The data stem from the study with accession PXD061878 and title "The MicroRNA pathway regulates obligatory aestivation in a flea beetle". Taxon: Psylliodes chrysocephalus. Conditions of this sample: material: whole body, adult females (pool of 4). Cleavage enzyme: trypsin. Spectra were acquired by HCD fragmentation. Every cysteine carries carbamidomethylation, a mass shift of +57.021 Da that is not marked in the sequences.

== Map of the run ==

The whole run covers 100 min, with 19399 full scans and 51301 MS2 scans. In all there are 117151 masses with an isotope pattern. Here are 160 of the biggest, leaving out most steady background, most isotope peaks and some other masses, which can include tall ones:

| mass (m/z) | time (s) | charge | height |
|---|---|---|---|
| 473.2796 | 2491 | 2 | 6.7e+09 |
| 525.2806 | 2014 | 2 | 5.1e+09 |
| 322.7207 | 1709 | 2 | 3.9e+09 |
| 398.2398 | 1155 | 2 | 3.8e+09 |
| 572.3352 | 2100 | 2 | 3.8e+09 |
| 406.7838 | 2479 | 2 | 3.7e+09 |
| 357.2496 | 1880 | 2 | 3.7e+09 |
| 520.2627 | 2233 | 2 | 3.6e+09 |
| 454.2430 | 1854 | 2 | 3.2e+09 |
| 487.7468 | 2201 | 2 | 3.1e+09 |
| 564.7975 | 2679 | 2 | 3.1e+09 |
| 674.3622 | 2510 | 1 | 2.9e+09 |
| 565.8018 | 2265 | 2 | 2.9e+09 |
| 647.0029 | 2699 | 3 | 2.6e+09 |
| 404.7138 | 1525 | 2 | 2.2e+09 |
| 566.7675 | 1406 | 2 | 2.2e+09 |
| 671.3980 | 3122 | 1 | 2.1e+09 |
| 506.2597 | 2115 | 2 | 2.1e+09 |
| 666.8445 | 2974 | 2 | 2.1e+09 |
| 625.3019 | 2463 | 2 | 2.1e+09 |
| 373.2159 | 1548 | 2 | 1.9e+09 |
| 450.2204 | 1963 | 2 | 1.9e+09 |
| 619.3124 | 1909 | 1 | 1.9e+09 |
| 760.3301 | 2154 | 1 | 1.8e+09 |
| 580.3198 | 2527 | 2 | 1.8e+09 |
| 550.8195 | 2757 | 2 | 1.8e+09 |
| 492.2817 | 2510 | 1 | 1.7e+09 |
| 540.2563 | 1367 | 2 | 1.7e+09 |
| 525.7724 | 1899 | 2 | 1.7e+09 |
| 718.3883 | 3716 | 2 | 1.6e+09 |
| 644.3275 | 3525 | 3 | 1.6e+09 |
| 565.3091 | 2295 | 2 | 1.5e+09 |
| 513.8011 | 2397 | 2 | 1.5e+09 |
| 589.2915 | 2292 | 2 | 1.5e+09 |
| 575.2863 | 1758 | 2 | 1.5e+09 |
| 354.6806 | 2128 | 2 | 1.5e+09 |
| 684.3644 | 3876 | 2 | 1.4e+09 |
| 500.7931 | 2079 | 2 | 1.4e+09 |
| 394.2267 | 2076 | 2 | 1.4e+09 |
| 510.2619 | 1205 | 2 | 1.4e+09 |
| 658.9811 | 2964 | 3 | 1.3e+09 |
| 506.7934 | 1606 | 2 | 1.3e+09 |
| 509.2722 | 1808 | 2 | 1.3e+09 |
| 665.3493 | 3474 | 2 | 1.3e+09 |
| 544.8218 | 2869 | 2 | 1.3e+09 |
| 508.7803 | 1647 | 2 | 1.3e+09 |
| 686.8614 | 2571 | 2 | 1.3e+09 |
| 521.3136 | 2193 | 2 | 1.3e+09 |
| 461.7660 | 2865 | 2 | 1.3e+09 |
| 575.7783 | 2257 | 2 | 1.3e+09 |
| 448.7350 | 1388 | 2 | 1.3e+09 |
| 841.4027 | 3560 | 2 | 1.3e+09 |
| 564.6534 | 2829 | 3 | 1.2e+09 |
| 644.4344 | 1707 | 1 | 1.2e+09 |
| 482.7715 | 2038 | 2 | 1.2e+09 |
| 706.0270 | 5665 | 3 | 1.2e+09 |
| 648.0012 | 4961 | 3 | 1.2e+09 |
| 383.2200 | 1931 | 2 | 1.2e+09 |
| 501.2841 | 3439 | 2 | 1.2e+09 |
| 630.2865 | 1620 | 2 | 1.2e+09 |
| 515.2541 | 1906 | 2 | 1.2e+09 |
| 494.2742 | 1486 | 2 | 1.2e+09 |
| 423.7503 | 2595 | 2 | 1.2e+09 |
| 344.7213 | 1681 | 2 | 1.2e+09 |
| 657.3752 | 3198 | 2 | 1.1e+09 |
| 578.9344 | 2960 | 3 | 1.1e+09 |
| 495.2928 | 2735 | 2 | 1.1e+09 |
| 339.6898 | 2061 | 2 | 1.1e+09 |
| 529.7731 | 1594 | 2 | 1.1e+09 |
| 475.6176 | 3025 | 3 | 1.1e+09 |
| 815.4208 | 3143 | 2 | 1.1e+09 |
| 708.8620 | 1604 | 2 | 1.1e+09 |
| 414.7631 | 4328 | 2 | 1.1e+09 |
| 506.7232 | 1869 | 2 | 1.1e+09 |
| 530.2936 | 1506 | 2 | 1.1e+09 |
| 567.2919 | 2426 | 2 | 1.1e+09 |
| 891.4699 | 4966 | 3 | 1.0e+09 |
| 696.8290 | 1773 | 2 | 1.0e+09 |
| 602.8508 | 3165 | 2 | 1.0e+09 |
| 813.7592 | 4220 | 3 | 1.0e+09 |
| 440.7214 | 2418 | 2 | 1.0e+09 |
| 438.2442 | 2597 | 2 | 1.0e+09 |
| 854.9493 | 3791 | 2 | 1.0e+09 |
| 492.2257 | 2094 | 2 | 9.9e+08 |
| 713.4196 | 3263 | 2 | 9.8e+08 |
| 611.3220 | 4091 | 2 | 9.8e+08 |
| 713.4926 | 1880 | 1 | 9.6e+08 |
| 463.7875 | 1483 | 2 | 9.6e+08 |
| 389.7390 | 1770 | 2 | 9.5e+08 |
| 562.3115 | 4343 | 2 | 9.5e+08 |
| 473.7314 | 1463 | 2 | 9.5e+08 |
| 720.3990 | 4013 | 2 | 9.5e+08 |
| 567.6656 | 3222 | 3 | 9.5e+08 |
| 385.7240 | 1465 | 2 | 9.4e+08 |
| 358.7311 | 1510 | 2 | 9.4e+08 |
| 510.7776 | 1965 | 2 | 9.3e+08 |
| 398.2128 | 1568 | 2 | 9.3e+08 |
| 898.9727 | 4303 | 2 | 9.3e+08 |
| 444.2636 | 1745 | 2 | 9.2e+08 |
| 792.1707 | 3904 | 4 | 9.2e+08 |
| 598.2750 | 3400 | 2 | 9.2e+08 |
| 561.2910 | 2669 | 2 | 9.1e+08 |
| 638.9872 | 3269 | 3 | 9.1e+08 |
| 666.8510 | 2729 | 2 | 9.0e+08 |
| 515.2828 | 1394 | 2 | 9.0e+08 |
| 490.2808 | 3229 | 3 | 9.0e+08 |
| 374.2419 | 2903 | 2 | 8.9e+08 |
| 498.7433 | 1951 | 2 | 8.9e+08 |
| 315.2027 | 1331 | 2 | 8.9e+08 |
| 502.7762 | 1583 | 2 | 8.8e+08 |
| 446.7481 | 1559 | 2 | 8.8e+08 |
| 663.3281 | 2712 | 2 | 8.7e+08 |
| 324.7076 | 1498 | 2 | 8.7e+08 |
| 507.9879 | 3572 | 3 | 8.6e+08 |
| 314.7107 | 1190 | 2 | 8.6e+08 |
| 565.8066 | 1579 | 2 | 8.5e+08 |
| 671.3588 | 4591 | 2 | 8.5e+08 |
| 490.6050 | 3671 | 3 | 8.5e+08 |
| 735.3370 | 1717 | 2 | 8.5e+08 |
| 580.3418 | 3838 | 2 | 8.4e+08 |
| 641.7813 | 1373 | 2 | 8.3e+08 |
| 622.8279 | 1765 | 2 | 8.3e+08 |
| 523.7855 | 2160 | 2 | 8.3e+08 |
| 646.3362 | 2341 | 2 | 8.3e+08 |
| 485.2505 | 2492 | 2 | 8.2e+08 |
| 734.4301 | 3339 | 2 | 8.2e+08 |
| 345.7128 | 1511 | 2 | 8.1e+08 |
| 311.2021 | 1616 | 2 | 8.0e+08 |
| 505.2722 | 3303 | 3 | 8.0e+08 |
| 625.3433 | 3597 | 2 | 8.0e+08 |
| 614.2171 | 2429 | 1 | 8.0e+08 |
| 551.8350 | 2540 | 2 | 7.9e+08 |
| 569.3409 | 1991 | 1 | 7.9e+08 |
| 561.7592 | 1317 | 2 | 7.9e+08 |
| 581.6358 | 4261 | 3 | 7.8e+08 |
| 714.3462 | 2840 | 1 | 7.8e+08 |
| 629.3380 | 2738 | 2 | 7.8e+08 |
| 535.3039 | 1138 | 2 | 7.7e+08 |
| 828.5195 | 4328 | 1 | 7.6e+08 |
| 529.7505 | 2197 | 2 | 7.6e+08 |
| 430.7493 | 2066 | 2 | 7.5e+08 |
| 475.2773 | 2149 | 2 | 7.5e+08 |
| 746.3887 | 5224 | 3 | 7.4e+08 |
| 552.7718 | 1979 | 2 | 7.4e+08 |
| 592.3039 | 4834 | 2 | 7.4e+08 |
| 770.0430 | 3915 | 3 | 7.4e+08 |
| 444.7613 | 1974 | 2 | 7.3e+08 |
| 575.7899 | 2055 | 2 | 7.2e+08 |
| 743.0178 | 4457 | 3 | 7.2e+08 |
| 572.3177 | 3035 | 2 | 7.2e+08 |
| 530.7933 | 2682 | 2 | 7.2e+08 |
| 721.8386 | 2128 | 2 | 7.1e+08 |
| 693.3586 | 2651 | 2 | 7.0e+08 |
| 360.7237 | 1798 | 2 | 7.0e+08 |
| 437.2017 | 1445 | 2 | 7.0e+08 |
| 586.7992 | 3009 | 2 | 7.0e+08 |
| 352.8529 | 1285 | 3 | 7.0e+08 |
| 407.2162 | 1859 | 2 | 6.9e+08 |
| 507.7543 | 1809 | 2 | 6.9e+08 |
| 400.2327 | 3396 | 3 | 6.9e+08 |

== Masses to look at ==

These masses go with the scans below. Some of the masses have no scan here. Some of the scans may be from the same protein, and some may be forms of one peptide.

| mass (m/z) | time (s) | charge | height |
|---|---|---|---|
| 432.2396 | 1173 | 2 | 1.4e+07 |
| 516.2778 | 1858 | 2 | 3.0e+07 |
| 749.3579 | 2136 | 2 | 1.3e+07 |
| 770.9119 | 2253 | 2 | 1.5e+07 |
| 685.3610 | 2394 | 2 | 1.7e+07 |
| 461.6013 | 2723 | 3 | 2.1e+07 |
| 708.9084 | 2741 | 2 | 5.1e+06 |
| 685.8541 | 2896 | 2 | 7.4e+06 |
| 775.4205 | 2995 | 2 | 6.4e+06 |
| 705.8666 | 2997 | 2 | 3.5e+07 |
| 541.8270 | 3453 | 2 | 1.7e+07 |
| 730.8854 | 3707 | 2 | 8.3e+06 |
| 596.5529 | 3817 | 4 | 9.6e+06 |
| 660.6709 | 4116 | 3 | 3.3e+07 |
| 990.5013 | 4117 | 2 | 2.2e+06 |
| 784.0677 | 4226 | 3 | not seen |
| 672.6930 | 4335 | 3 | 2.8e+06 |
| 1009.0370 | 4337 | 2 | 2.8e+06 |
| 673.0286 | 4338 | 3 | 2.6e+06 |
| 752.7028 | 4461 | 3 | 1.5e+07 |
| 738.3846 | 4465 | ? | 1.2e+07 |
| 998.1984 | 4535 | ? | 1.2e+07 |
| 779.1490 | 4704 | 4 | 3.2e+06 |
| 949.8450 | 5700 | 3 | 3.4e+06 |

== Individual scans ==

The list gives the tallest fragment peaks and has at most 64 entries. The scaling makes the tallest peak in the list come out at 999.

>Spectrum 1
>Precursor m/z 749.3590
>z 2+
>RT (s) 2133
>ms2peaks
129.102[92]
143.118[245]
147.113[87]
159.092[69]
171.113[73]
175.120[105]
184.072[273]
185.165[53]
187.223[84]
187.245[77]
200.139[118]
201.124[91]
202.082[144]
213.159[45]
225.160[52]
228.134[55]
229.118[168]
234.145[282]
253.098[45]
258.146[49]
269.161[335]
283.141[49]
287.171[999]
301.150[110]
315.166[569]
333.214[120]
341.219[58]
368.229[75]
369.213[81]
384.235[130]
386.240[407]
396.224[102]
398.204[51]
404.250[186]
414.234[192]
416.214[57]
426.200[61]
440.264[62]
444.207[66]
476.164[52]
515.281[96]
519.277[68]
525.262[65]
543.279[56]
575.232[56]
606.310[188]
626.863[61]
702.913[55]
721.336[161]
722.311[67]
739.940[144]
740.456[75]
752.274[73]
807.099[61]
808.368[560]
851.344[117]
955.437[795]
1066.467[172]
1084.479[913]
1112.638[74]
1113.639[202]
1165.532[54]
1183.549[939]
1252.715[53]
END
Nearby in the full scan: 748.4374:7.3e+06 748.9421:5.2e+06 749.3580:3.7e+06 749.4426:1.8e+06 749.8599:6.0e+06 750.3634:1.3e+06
Best candidate: GSGIVEFSDSDAVSK - very high, 99%
Protein: RRM domain-containing protein (PSYICH_LOCUS10482, A0A9P0D3M1)
Fragment assignments:
ion	m/z
y1-H2O	129.102
internal-GI-CO	143.118
y1	147.113
internal-GI	171.113
b3-H2O	184.072
internal-IV-CO	185.165
internal-VE-CO	201.124
b3	202.082
internal-IV	213.159
internal-VE	229.118
y2	234.145
internal-SGI	258.146
a4	287.171
b4	315.166
y3	333.214
y4-H2O	386.240
b5-H2O	396.224
y4	404.250
b5	414.234
a6	515.281
y5	519.277
b6-H2O	525.262
b6	543.279
y6	606.310
y7	721.336
y8	808.368
y9	955.437
y10-H2O	1066.467
y10	1084.479
y11-H2O	1165.532
y11	1183.549

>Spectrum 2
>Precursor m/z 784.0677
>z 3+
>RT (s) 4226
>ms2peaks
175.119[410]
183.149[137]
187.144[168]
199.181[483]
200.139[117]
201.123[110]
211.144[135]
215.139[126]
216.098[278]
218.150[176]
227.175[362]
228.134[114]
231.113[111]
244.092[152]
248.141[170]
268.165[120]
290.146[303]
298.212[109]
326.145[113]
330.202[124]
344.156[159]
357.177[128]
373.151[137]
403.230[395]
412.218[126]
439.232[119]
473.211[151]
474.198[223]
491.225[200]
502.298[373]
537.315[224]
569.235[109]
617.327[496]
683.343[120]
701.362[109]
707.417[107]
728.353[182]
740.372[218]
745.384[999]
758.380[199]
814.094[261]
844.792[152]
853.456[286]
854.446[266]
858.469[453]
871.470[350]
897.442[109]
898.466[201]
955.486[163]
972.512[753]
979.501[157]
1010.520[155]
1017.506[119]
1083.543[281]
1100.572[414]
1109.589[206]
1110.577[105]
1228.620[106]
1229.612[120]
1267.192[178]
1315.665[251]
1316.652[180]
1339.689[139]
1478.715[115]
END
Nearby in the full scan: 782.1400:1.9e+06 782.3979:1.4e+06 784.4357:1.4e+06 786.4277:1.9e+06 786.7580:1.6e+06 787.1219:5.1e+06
Best candidate: unidentified
Some peaks fit a peptide that may have been co-isolated: QFNTPIGLYSQQNIQDVLDR, 3+, precursor 783.73. Ions: y1 175.119, y2 290.146, y3 403.230, b4 491.225, y4 502.298, y5 617.327, b6 701.362, y6 745.384, b7 758.380, y7 858.469, b8 871.470, y8 972.512, y9 1100.572, y10 1228.620, y11 1315.665, y12 1478.715

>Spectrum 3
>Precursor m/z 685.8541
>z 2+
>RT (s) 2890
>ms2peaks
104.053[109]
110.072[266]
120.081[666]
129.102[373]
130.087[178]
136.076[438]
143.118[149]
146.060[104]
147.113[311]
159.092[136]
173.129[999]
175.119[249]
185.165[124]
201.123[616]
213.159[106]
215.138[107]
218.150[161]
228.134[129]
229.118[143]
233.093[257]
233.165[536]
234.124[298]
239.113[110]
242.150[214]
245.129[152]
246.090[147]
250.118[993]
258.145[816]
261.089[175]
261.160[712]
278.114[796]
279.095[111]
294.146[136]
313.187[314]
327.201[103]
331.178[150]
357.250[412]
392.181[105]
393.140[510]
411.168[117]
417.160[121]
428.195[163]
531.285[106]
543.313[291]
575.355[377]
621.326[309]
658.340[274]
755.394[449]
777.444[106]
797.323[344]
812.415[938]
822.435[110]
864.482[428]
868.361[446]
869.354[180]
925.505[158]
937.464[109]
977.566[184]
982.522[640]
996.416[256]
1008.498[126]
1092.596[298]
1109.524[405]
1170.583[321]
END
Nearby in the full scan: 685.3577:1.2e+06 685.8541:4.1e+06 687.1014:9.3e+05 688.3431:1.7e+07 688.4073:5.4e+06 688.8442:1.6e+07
Best candidate: SLGMGLGPN(+0.98)GEPLK - very high, 98%
Protein: RRM domain-containing protein (PSYICH_LOCUS10482, A0A9P0D3M1)
Fragment assignments:
ion	m/z
Imm-M	104.053
y1-H2O	129.102
y1-NH3	130.087
y1	147.113
a2	173.129
b2	201.123
internal-GLG	228.134
internal-GMG	246.090
b3	258.145
y3	357.250
b5-H2O	428.195
y5	543.313
y6	658.340
y7	755.394
y8	812.415
y9	925.505
y10	982.522
y12	1170.583

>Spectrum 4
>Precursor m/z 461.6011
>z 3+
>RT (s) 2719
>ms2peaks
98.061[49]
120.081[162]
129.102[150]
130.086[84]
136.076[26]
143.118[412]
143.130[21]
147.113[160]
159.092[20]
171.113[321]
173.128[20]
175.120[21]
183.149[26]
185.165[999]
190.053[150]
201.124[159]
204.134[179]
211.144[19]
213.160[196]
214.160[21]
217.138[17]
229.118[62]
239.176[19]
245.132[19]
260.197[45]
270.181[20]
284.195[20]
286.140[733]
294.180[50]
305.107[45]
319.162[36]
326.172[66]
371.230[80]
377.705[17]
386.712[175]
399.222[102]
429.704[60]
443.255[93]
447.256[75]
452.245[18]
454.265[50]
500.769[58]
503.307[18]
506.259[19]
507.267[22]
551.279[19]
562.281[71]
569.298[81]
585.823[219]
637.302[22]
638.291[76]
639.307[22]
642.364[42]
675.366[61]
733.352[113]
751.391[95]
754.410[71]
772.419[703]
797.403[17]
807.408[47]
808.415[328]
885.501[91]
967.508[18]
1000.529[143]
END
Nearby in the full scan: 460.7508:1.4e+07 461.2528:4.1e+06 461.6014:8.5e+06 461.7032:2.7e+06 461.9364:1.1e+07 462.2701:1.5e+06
Best candidate: VIGIDLPLDKDGK - very high, 99%
Protein: RRM domain-containing protein (PSYICH_LOCUS10482, A0A9P0D3M1)
Fragment assignments:
ion	m/z
y1-H2O	129.102
y1-NH3	130.086
internal-IG-CO	143.118
y1	147.113
internal-IG	171.113
internal-LP-CO	183.149
a2	185.165
internal-ID-CO	201.124
y2	204.134
internal-LP	211.144
b2	213.160
internal-ID	229.118
b3	270.181
internal-IGI	284.195
internal-GID	286.140
y3	319.162
internal-DLP	326.172
y7-H2O 2+	377.705
y7 2+	386.712
internal-IGID	399.222
y8 2+	443.255
y4	447.256
internal-PLDK	454.265
y9 2+	500.769
y5	562.281
y11 2+	585.823
y12 2+	642.364
y6	675.366
y7-H2O	754.410
y7	772.419
y8	885.501
y9	1000.529

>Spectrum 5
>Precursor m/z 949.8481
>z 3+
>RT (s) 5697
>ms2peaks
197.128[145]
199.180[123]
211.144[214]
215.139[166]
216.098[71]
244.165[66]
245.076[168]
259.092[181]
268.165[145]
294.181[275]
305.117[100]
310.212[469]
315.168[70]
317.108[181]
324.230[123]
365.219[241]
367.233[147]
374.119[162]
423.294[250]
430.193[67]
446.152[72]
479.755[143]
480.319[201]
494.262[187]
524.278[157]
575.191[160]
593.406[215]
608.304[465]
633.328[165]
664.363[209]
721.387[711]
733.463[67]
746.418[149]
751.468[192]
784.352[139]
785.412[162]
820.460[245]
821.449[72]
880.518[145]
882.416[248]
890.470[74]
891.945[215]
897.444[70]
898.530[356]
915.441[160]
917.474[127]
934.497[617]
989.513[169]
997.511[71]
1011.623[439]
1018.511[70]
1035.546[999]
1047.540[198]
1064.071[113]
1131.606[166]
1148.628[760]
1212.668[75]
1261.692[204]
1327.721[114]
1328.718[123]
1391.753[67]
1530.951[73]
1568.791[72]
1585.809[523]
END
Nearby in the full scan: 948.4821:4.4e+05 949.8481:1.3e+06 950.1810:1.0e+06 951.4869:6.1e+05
Best candidate: IPVLGLGTFLSNDEEILTNVLNEAFK picked at isotope +1 - very high, 98%
Protein: NADP-dependent oxidoreductase domain-containing protein (PSYICH_LOCUS6435, A0A9P0CMC3)
Fragment assignments:
ion	m/z
internal-PV	197.128
b2	211.144
internal-LT	215.139
internal-TN	216.098
internal-DE	245.076
internal-EE	259.092
y2	294.181
b3	310.212
internal-LSN	315.168
internal-SND	317.108
y3	365.219
internal-PVLG	367.233
internal-DEE	374.119
b4	423.294
internal-LSND	430.193
internal-SNDE	446.152
b5	480.319
y4	494.262
b6	593.406
y5	608.304
y6	721.387
b8-H2O	733.463
b8	751.468
y7	820.460
b9-H2O	880.518
b9	898.530
y8-NH3	917.474
y8	934.497
b10	1011.623
y9-NH3	1018.511
y9	1035.546
y10-NH3	1131.606
y10	1148.628
b13	1327.721
b13 M+1	1328.718
b15-NH3	1568.791
b15	1585.809

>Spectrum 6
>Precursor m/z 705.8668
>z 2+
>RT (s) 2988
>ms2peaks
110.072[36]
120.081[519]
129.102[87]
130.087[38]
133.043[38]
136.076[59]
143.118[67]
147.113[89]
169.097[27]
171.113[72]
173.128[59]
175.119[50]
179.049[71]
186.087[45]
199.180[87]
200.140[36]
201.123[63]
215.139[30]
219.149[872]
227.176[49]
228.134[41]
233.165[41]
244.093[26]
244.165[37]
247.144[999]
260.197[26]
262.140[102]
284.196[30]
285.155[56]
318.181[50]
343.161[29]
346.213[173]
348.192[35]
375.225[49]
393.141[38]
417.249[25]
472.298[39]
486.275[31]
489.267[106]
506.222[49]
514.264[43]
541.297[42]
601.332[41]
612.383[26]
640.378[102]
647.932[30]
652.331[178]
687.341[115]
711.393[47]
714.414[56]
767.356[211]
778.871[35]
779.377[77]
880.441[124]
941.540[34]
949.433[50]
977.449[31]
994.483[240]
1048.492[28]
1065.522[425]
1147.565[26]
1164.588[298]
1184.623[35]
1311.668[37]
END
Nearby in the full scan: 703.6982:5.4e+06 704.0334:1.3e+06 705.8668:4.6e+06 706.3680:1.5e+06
Best candidate: VFVANLDYNIDK - very high, 99%
Protein: RRM domain-containing protein (PSYICH_LOCUS10482, A0A9P0D3M1)
Fragment assignments:
ion	m/z
Imm-F	120.081
y1-H2O	129.102
y1-NH3	130.087
Imm-Y	136.076
internal-VA-CO	143.118
y1	147.113
internal-VA	171.113
internal-AN	186.087
internal-NL-CO	200.140
a2	219.149
internal-NL	228.134
b2	247.144
y2	262.140
internal-VAN	285.155
internal-FVA	318.181
internal-NLD	343.161
b3	346.213
y3	375.225
internal-DYN	393.141
b4	417.249
y4	489.267
internal-NLDY	506.222
b5-NH3	514.264
y5	652.331
y6	767.356
y7	880.441
y8-NH3	977.449
y8	994.483
y9-NH3	1048.492
y9	1065.522
y10-NH3	1147.565
y10	1164.588
y11	1311.668

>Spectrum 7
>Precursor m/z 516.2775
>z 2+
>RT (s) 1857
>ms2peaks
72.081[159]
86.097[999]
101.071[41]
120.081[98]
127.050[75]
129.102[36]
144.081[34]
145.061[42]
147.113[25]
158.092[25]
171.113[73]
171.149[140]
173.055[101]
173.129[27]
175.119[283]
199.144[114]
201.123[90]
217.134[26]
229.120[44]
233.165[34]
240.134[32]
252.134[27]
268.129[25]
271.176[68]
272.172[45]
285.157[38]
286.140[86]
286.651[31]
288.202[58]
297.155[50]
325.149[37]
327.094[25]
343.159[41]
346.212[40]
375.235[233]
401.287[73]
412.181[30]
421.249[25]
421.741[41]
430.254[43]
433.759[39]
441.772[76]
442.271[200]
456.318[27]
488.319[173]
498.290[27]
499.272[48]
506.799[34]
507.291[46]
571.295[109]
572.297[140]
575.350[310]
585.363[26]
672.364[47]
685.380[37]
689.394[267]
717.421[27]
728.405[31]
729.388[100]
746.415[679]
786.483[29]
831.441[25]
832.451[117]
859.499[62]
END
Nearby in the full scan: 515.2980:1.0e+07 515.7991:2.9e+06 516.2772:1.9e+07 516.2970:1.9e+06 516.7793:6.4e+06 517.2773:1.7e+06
Best candidate: GDLGNSLSLR - very high, 99%
Protein: RRM domain-containing protein (PSYICH_LOCUS10482, A0A9P0D3M1)
Fragment assignments:
ion	m/z
Imm-L/I	86.097
a2	145.061
y1-NH3	158.092
internal-LG	171.113
b2	173.055
internal-SL-CO	173.129
y1	175.119
internal-SL	201.123
internal-DL	229.120
b3-H2O	268.129
y2-NH3	271.176
internal-LGN	285.157
b3	286.140
y2	288.202
b4-H2O	325.149
b4	343.159
y3	375.235
y8-H2O 2+	421.249
y8-NH3 2+	421.741
y8 2+	430.254
y4	488.319
y5	575.350
y6-NH3	672.364
y6	689.394
y7-H2O	728.405
y7-NH3	729.388
y7	746.415
y8	859.499

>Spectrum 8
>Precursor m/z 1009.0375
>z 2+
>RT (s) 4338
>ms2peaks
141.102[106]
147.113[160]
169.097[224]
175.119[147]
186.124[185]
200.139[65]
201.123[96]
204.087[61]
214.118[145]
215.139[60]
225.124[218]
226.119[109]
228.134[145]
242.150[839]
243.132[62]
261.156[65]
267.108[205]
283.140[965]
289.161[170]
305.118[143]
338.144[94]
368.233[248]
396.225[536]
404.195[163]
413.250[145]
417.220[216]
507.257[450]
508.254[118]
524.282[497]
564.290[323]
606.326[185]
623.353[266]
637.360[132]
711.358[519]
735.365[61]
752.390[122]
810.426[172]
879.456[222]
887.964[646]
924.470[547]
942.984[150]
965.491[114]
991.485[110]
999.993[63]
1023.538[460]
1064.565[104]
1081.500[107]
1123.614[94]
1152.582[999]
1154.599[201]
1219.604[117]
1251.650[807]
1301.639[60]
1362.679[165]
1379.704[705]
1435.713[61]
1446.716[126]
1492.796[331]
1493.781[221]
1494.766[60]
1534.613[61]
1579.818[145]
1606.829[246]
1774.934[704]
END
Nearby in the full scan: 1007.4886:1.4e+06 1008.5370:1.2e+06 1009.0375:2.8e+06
Best candidate: IQPANLQVEVNVFFQNR picked at isotope +1 - very high, 99%
Protein: NADP-dependent oxidoreductase domain-containing protein (PSYICH_LOCUS6435, A0A9P0CMC3)
Fragment assignments:
ion	m/z
internal-PA-CO	141.102
internal-PA	169.097
y1	175.119
internal-VN-CO	186.124
internal-NL-CO	200.139
internal-VN	214.118
b2-NH3	225.124
internal-QP	226.119
internal-NL	228.134
b2	242.150
internal-PAN	283.140
y2	289.161
internal-PANL	396.225
y3	417.220
b5-NH3	507.257
internal-NVFF	508.254
b5	524.282
y4	564.290
internal-PANLQV	623.353
b6	637.360
y5	711.358
y6	810.426
y15-NH3 2+	879.456
y15 2+	887.964
y7	924.470
y16-H2O 2+	942.984
y8	1023.538
y9	1152.582
y10	1251.650
y11-NH3	1362.679
y11	1379.704
y12	1492.796
y13	1606.829
y15	1774.934

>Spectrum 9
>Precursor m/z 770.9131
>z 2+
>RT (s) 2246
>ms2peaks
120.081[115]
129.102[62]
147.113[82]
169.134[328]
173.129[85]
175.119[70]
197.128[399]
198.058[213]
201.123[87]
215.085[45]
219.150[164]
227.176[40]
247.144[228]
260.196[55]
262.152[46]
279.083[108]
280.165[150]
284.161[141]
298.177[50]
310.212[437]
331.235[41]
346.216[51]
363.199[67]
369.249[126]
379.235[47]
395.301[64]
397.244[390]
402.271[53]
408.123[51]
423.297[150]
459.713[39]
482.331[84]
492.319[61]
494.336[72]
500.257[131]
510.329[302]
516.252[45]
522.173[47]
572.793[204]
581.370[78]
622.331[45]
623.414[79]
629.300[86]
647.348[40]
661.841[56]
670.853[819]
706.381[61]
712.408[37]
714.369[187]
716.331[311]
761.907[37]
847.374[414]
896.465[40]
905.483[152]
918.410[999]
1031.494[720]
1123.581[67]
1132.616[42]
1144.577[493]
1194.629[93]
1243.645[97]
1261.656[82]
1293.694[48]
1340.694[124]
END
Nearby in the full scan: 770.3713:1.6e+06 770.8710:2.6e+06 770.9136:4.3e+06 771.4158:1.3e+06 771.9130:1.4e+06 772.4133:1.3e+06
Best candidate: unknown

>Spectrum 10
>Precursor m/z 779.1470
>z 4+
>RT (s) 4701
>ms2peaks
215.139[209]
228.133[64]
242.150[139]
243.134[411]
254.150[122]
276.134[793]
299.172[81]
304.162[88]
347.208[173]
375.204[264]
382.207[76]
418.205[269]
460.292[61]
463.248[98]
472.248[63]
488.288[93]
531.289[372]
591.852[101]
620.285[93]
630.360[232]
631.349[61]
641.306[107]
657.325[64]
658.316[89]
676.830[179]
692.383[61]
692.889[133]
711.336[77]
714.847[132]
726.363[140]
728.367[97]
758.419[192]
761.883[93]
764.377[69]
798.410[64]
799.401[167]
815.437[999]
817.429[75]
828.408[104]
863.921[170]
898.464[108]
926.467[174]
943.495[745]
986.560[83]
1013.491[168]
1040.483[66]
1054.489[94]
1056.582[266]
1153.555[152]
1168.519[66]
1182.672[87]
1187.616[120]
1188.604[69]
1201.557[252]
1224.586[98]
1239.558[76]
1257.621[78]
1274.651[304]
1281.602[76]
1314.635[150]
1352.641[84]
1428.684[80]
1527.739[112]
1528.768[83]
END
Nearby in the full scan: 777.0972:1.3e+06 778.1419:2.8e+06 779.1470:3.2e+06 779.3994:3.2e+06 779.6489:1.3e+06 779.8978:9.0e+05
Best candidate: GFAVIEYDHPVEAVQAISMLQGQVLNER - very high, 99%
Protein: RRM domain-containing protein (PSYICH_LOCUS10482, A0A9P0D3M1)
Fragment assignments:
ion	m/z
internal-IE-CO	215.139
internal-VQ	228.133
internal-LQ	242.150
internal-IE	243.134
b3	276.134
internal-AVQ	299.172
y2	304.162
a4	347.208
b4	375.204
y3	418.205
a5	460.292
y8-H2O 2+	463.248
y8 2+	472.248
b5	488.288
y4	531.289
y5	630.360
b13 2+	714.847
y6	758.419
b14 2+	764.377
y7-NH3	798.410
y7	815.437
b15 2+	828.408
b16 2+	863.921
y8-NH3	926.467
y8	943.495
y9	1056.582
y10	1187.616
y11-NH3	1257.621
y11	1274.651
b13	1428.684
b14	1527.739
y27 2+	1528.768

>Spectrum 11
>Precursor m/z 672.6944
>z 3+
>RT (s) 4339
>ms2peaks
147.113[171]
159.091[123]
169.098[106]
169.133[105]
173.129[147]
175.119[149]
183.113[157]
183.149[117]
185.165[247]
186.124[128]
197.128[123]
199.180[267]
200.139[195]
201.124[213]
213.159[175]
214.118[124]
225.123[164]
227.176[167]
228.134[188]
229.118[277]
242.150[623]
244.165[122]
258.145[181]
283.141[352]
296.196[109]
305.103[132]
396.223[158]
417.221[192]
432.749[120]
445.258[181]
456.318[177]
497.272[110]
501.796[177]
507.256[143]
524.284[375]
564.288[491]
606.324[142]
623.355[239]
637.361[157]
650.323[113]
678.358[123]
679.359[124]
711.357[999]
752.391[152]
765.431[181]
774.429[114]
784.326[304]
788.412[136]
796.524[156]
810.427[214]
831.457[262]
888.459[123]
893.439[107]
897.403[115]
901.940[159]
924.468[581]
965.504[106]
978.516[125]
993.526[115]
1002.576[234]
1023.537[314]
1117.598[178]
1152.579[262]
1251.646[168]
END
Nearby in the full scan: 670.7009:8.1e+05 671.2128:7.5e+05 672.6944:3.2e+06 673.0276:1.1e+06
Best candidate: IQPANLQVEVNVFFQNR - very high, 99%
Protein: NADP-dependent oxidoreductase domain-containing protein (PSYICH_LOCUS6435, A0A9P0CMC3)
Fragment assignments:
ion	m/z
y1	175.119
b2-NH3	225.123
b2	242.150
internal-PAN	283.141
internal-PANL	396.223
y3	417.221
b5-NH3	507.256
b5	524.284
y4	564.288
internal-PANLQV	623.355
b6	637.361
y5	711.357
b7	765.431
y6	810.427
y7	924.468
b9	993.526
y8	1023.537
y9	1152.579
y10	1251.646

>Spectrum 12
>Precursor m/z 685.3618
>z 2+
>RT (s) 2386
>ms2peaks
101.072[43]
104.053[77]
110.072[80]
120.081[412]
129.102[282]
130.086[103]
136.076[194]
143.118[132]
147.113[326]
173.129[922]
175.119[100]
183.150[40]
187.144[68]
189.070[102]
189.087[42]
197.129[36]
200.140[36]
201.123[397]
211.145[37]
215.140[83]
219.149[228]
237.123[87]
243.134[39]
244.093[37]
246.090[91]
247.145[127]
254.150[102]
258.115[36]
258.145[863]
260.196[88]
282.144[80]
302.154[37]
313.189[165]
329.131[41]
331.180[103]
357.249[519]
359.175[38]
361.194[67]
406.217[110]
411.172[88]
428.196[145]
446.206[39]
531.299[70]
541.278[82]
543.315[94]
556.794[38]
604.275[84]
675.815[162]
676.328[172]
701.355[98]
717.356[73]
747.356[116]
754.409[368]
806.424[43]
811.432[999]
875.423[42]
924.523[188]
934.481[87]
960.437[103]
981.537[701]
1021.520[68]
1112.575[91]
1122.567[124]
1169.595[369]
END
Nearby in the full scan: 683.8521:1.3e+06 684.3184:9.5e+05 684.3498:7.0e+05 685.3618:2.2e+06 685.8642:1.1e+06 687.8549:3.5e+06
Compared with scan 3, the neutral mass is about 0.98 Da lighter. The peaks in common include that scan's b2, b3, y1, y3 and y5. Moved by the same mass: that scan's y7 to 754.409, y8 to 811.432, y9 to 924.523, y10 to 981.537, y12 to 1169.595.
Best candidate: SLGMGLGPNGEPLK - very high, 99%
Protein: RRM domain-containing protein (PSYICH_LOCUS10482, A0A9P0D3M1)
Fragment assignments:
ion	m/z
Imm-M	104.053
y1-H2O	129.102
y1-NH3	130.086
y1	147.113
a2	173.129
internal-PL-CO	183.150
internal-GM	189.070
b2	201.123
internal-PL	211.145
internal-GMG	246.090
b3	258.145
y2	260.196
internal-LGM	302.154
y3	357.249
internal-LGMG	359.175
y8 2+	406.217
b5-H2O	428.196
b5	446.206
b6-H2O	541.278
y5	543.315
y11 2+	556.794
y7	754.409
y8	811.432
y9	924.523
y10	981.537
y11	1112.575
y12	1169.595

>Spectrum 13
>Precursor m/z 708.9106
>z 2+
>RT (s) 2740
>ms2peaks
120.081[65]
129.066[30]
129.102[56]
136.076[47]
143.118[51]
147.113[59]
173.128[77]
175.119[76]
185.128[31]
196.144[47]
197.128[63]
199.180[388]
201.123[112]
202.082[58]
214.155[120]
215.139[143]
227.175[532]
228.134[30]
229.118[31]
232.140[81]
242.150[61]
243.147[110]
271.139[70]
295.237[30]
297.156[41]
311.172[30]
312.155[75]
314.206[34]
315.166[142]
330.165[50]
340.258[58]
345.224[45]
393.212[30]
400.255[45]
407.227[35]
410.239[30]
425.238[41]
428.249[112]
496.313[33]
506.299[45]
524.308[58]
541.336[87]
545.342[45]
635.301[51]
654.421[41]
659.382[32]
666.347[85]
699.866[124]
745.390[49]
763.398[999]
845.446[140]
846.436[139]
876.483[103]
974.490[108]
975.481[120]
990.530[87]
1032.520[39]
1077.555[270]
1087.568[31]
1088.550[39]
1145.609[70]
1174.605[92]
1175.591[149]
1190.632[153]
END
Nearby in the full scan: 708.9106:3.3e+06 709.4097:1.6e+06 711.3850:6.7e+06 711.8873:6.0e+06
Best candidate: ILISNLPPTASYK - very high, 99%
Protein: RRM domain-containing protein (PSYICH_LOCUS10482, A0A9P0D3M1)
Fragment assignments:
ion	m/z
y1-H2O	129.102
Imm-Y	136.076
y1	147.113
internal-IS-CO	173.128
a2	199.180
internal-IS	201.123
internal-SN	202.082
b2	227.175
internal-NL	228.134
internal-ISN-H2O	297.156
internal-LIS	314.206
internal-ISN	315.166
b3	340.258
internal-LISN	428.249
b5-NH3	524.308
b5	541.336
b6	654.421
y6	666.347
y7-H2O	745.390
y7	763.398
y8	876.483
y9	990.530
y10	1077.555
y11	1190.632

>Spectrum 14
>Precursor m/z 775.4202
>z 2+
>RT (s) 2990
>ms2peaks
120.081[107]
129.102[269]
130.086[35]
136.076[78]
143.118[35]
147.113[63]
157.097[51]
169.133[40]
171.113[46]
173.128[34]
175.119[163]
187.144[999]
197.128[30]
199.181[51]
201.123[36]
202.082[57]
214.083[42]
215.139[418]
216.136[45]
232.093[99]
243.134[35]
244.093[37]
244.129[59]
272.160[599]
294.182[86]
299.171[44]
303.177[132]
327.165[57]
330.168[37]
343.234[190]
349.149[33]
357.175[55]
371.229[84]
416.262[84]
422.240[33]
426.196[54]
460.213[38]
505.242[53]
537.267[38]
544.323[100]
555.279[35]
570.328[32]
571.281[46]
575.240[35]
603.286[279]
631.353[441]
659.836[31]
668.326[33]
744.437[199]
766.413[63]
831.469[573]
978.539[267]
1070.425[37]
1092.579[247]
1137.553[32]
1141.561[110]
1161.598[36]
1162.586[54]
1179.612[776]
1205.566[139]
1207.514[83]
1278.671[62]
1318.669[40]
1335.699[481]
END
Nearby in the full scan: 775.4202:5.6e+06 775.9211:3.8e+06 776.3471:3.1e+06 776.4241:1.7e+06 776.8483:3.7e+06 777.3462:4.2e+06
Best candidate: TIGVSNFSISQIQR - very high, 99%
Protein: NADP-dependent oxidoreductase domain-containing protein (PSYICH_LOCUS6435, A0A9P0CMC3)
Fragment assignments:
ion	m/z
Imm-F	120.081
internal-GV-CO	129.102
internal-IG-CO	143.118
internal-GV	157.097
internal-IG	171.113
internal-SI-CO	173.128
y1	175.119
a2	187.144
b2-H2O	197.128
internal-SI	201.123
internal-SN	202.082
b2	215.139
internal-GVS	244.129
b3	272.160
y2	303.177
a4	343.234
internal-SNF	349.149
b4	371.229
y3	416.262
y4	544.323
b6-NH3	555.279
y5	631.353
y12-NH3 2+	659.836
y6	744.437
p-H2O 2+	766.413
y7	831.469
y8	978.539
y9	1092.579
y10-H2O	1161.598
y10-NH3	1162.586
y10	1179.612
y11	1278.671
y12-NH3	1318.669
y12	1335.699

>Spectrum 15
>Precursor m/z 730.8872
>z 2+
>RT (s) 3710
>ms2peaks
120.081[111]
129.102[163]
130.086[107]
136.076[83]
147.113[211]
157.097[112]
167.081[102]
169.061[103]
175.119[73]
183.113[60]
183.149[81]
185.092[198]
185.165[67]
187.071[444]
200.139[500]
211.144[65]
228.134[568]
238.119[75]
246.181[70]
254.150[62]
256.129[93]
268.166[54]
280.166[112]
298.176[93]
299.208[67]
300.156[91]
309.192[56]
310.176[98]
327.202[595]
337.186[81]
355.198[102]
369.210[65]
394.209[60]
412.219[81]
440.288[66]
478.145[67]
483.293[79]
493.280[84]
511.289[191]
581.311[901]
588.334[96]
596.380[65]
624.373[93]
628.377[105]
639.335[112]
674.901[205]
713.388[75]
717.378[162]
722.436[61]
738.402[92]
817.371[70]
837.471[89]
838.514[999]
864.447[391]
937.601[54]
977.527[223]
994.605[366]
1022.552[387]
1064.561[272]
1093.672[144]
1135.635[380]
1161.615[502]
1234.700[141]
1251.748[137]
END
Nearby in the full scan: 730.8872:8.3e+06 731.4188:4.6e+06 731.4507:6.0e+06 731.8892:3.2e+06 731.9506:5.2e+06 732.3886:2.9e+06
Best candidate: EGLPSLFENEVVK - very high, 99%
Protein: NADP-dependent oxidoreductase domain-containing protein (PSYICH_LOCUS6435, A0A9P0CMC3)
Fragment assignments:
ion	m/z
Imm-F	120.081
y1-H2O	129.102
y1-NH3	130.086
y1	147.113
b2-H2O	169.061
b2	187.071
y2	246.181
internal-GLP	268.166
internal-LPS-H2O	280.166
internal-LPS	298.176
b3	300.156
internal-GLPS	355.198
y10 2+	581.311
y5	588.334
y6	717.378
y7	864.447
y8	977.527
y9	1064.561
y10	1161.615
Another precursor seems to contribute: NLVIGQVVTDIYK, 2+, precursor 731.42. Ions: b2 228.134, y2 310.176, b3 327.202, b4 440.288, y5 639.335, y6 738.402, y7 837.471, y9 1022.552, y10 1135.635, y11 1234.700

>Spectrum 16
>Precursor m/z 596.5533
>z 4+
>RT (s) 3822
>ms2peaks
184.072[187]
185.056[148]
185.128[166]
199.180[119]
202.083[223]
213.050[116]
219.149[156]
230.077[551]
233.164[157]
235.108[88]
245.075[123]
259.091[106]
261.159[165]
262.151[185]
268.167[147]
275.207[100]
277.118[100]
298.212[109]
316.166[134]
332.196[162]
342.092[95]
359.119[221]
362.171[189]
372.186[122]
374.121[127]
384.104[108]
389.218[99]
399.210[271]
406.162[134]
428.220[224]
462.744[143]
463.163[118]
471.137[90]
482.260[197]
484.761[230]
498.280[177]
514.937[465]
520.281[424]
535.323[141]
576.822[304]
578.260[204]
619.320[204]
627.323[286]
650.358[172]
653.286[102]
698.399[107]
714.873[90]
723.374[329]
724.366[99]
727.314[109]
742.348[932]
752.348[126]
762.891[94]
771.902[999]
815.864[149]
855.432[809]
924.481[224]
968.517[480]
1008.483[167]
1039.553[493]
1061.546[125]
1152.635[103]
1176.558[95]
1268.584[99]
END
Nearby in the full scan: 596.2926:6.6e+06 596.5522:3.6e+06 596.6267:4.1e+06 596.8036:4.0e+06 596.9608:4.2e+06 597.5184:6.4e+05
Best candidate: VFDMSFIPGLVDHPEYPYKK picked at isotope +1 - very high, 99%
Protein: NADP-dependent oxidoreductase domain-containing protein (PSYICH_LOCUS6435, A0A9P0CMC3)
Fragment assignments:
ion	m/z
a2	219.149
y4 2+	268.167
y2	275.207
b3	362.171
internal-PYK	389.218
y7 2+	462.744
internal-PGLVD	482.260
y13 3+	514.937
y4	535.323
internal-PGLVDH	619.320
y12 2+	723.374
b6	727.314
y13-H2O 2+	762.891
y13 2+	771.902
y7	924.481
y8	1061.546
y9	1176.558

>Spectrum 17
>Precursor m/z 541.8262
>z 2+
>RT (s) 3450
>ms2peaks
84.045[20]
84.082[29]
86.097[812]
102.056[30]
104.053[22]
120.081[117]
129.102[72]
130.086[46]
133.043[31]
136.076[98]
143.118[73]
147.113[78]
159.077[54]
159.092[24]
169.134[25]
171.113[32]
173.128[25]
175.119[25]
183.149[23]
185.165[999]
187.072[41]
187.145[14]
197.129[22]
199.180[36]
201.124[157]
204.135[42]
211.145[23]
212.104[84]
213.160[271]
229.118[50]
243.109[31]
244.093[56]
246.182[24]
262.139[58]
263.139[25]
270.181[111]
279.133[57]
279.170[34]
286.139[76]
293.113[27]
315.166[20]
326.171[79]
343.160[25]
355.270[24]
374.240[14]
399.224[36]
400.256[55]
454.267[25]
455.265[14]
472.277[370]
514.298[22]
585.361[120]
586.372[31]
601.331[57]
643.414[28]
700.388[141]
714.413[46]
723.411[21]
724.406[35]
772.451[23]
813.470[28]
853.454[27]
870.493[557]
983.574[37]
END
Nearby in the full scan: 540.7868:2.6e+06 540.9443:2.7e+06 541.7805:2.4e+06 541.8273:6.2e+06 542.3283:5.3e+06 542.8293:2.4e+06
Against scan 4, this peptide measures about 300.14 Da lighter. Recurring here: that scan's b2, b3 and y1. Moved by the same mass: scan 4's y5 to 262.139 (y2 here), y7 to 472.277 (y4 here), y8 to 585.361 (y5 here), y9 to 700.388 (y6 here).
Best candidate: VIGIDLPLDK - very high, 99%
Protein: RRM domain-containing protein (PSYICH_LOCUS10482, A0A9P0D3M1)
Fragment assignments:
ion	m/z
Imm-K-NH3	84.082
Imm-L/I	86.097
y1-H2O	129.102
y1-NH3	130.086
internal-IG-CO	143.118
y1	147.113
internal-IG	171.113
internal-LP-CO	183.149
a2	185.165
internal-ID-CO	201.124
internal-LP	211.145
b2	213.160
internal-ID	229.118
y2	262.139
b3	270.181
internal-GID	286.139
internal-DLP	326.171
internal-IGID	399.224
y4-H2O	454.267
y4	472.277
y5	585.361
y6	700.388
y7	813.470
y8	870.493
y9	983.574

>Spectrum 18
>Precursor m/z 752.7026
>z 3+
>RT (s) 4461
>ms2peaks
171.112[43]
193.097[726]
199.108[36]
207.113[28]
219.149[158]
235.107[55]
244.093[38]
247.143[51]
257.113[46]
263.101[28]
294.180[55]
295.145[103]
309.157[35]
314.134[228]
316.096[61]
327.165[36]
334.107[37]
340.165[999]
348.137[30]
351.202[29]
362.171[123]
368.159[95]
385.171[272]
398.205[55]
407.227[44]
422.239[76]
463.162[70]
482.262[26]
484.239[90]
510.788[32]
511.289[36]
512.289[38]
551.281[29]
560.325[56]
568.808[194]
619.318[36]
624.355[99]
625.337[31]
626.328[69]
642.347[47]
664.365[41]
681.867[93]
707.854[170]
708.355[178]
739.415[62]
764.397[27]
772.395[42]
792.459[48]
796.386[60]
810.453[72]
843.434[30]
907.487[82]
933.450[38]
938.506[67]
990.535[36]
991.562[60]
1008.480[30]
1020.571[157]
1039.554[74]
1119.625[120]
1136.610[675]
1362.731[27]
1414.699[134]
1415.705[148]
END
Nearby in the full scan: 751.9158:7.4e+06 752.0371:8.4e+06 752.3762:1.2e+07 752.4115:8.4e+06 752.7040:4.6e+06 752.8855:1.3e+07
Best candidate: VFDMSFIPGLVDHPEYPYK picked at isotope +2 - high, 90%
Protein: NADP-dependent oxidoreductase domain-containing protein (PSYICH_LOCUS6435, A0A9P0CMC3)
Fragment assignments:
ion	m/z
a2	219.149
b2	247.143
b3	362.171
y3	407.227
y12 2+	707.854
y12 2+ M+1	708.355
y13 2+	764.397
y6	796.386
y7	933.450
y12	1414.699
y12 M+1	1415.705

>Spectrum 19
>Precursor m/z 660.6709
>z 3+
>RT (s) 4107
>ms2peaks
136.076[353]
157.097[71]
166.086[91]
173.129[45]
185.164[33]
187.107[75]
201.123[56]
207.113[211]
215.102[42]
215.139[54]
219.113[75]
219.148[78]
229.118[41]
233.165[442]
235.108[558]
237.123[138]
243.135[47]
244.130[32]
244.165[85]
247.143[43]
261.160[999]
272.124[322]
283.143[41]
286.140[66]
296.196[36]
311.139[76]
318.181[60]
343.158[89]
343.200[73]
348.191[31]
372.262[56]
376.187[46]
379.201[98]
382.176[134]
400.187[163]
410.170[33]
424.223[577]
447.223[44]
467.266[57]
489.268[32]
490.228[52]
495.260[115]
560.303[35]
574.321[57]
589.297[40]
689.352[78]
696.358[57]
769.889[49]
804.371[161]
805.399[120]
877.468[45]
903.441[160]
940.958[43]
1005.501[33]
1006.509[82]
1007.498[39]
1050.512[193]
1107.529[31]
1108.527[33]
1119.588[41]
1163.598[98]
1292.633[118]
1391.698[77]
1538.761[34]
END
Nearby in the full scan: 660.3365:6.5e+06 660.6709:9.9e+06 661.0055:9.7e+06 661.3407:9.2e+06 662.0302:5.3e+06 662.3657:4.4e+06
Best candidate: VGDVAFVELFVDDSDKPK - very high, 99%
Protein: RRM domain-containing protein (PSYICH_LOCUS10482, A0A9P0D3M1)
Fragment assignments:
ion	m/z
b2	157.097
a3	244.130
y2	244.165
b3	272.124
internal-DVA	286.140
internal-VAF	318.181
internal-GDVA	343.158
y3	372.262
internal-FVE	376.187
b5-H2O	424.223
internal-AFVE	447.223
internal-FVEL	489.268
y5	574.321
b6	589.297
y6	689.352
y12 2+	696.358
y13 2+	769.889
y7	804.371
y14 2+	805.399
y8	903.441
y17 2+	940.958
y9	1050.512
y10	1163.598
y11	1292.633
y12	1391.698
y13	1538.761

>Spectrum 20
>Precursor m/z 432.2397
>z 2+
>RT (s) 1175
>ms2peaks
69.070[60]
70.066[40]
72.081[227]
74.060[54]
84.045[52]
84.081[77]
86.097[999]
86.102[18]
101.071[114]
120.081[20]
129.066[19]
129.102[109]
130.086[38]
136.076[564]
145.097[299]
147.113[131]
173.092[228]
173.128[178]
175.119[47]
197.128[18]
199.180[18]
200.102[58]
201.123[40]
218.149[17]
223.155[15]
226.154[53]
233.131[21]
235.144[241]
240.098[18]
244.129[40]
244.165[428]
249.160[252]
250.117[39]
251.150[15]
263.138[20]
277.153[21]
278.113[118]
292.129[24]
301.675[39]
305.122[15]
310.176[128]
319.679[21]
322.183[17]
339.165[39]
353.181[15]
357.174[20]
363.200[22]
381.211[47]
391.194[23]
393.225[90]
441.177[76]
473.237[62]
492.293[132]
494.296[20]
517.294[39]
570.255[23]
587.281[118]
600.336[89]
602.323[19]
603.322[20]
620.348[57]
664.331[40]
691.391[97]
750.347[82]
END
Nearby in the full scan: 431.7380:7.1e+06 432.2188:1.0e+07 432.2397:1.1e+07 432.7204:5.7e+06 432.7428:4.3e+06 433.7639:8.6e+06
Best candidate: TAAQVAFR - very high, 99%
Protein: NADP-dependent oxidoreductase domain-containing protein (PSYICH_LOCUS6435, A0A9P0CMC3)
Fragment assignments:
ion	m/z
Imm-V	72.081
a1	74.060
Imm-Q-NH3	84.045
Imm-Q	101.071
Imm-F	120.081
a2	145.097
b2	173.092
y1	175.119
b3	244.129
y2	322.183
y3	393.225
y4	492.293
y5-NH3	603.322
y5	620.348
y6	691.391

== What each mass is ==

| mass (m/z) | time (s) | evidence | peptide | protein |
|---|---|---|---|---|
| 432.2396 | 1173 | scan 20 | TAAQVAFR | NADP-dependent oxidoreductase domain-containing protein (A0A9P0CMC3) |
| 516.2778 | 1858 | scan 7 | GDLGNSLSLR | RRM domain-containing protein (A0A9P0D3M1) |
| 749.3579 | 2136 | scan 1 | GSGIVEFSDSDAVSK | RRM domain-containing protein (A0A9P0D3M1) |
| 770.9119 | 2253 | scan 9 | unassigned | - |
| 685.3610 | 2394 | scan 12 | SLGMGLGPNGEPLK | RRM domain-containing protein (A0A9P0D3M1) |
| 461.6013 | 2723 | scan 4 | VIGIDLPLDKDGK | RRM domain-containing protein (A0A9P0D3M1) |
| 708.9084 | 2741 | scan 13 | ILISNLPPTASYK | RRM domain-containing protein (A0A9P0D3M1) |
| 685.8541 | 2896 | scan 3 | SLGMGLGPN(+0.98)GEPLK | RRM domain-containing protein (A0A9P0D3M1) |
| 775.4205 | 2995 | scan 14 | TIGVSNFSISQIQR | NADP-dependent oxidoreductase domain-containing protein (A0A9P0CMC3) |
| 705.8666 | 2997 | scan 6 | VFVANLDYNIDK | RRM domain-containing protein (A0A9P0D3M1) |
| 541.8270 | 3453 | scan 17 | VIGIDLPLDK | RRM domain-containing protein (A0A9P0D3M1) |
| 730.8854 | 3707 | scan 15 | EGLPSLFENEVVK | NADP-dependent oxidoreductase domain-containing protein (A0A9P0CMC3) |
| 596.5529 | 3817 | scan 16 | VFDMSFIPGLVDHPEYPYKK picked at isotope +1 | NADP-dependent oxidoreductase domain-containing protein (A0A9P0CMC3) |
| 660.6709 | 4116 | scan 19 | VGDVAFVELFVDDSDKPK | RRM domain-containing protein (A0A9P0D3M1) |
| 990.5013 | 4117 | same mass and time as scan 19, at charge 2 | VGDVAFVELFVDDSDKPK | RRM domain-containing protein (A0A9P0D3M1) |
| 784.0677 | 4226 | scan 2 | unassigned | - |
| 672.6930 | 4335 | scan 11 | IQPANLQVEVNVFFQNR | NADP-dependent oxidoreductase domain-containing protein (A0A9P0CMC3) |
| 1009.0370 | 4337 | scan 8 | IQPANLQVEVNVFFQNR picked at isotope +1 | NADP-dependent oxidoreductase domain-containing protein (A0A9P0CMC3) |
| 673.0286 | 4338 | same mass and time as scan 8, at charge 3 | IQPANLQVEVNVFFQNR picked at isotope +1 | NADP-dependent oxidoreductase domain-containing protein (A0A9P0CMC3) |
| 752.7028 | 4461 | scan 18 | VFDMSFIPGLVDHPEYPYK picked at isotope +2 | NADP-dependent oxidoreductase domain-containing protein (A0A9P0CMC3) |
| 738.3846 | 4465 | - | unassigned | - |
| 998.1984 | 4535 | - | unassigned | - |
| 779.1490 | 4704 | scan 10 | GFAVIEYDHPVEAVQAISMLQGQVLNER | RRM domain-containing protein (A0A9P0D3M1) |
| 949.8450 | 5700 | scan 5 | IPVLGLGTFLSNDEEILTNVLNEAFK picked at isotope +1 | NADP-dependent oxidoreductase domain-containing protein (A0A9P0CMC3) |

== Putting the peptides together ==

- Scans 1, 3, 4, 6, 7, 10, 12, 13, 17 and 19: 9 peptides of RRM domain-containing protein (PSYICH_LOCUS10482, A0A9P0D3M1). These scans cover residues 74-106, 159-168, 199-210, 223-235, 238-265, 286-299 and 487-499 of its 555 residues.
- Scans 5, 8, 11, 14, 15, 16, 18 and 20: 7 peptides of NADP-dependent oxidoreductase domain-containing protein (PSYICH_LOCUS6435, A0A9P0CMC3). These scans cover residues 11-36, 147-160, 167-183, 212-224, 233-240 and 289-308 of its 308 residues.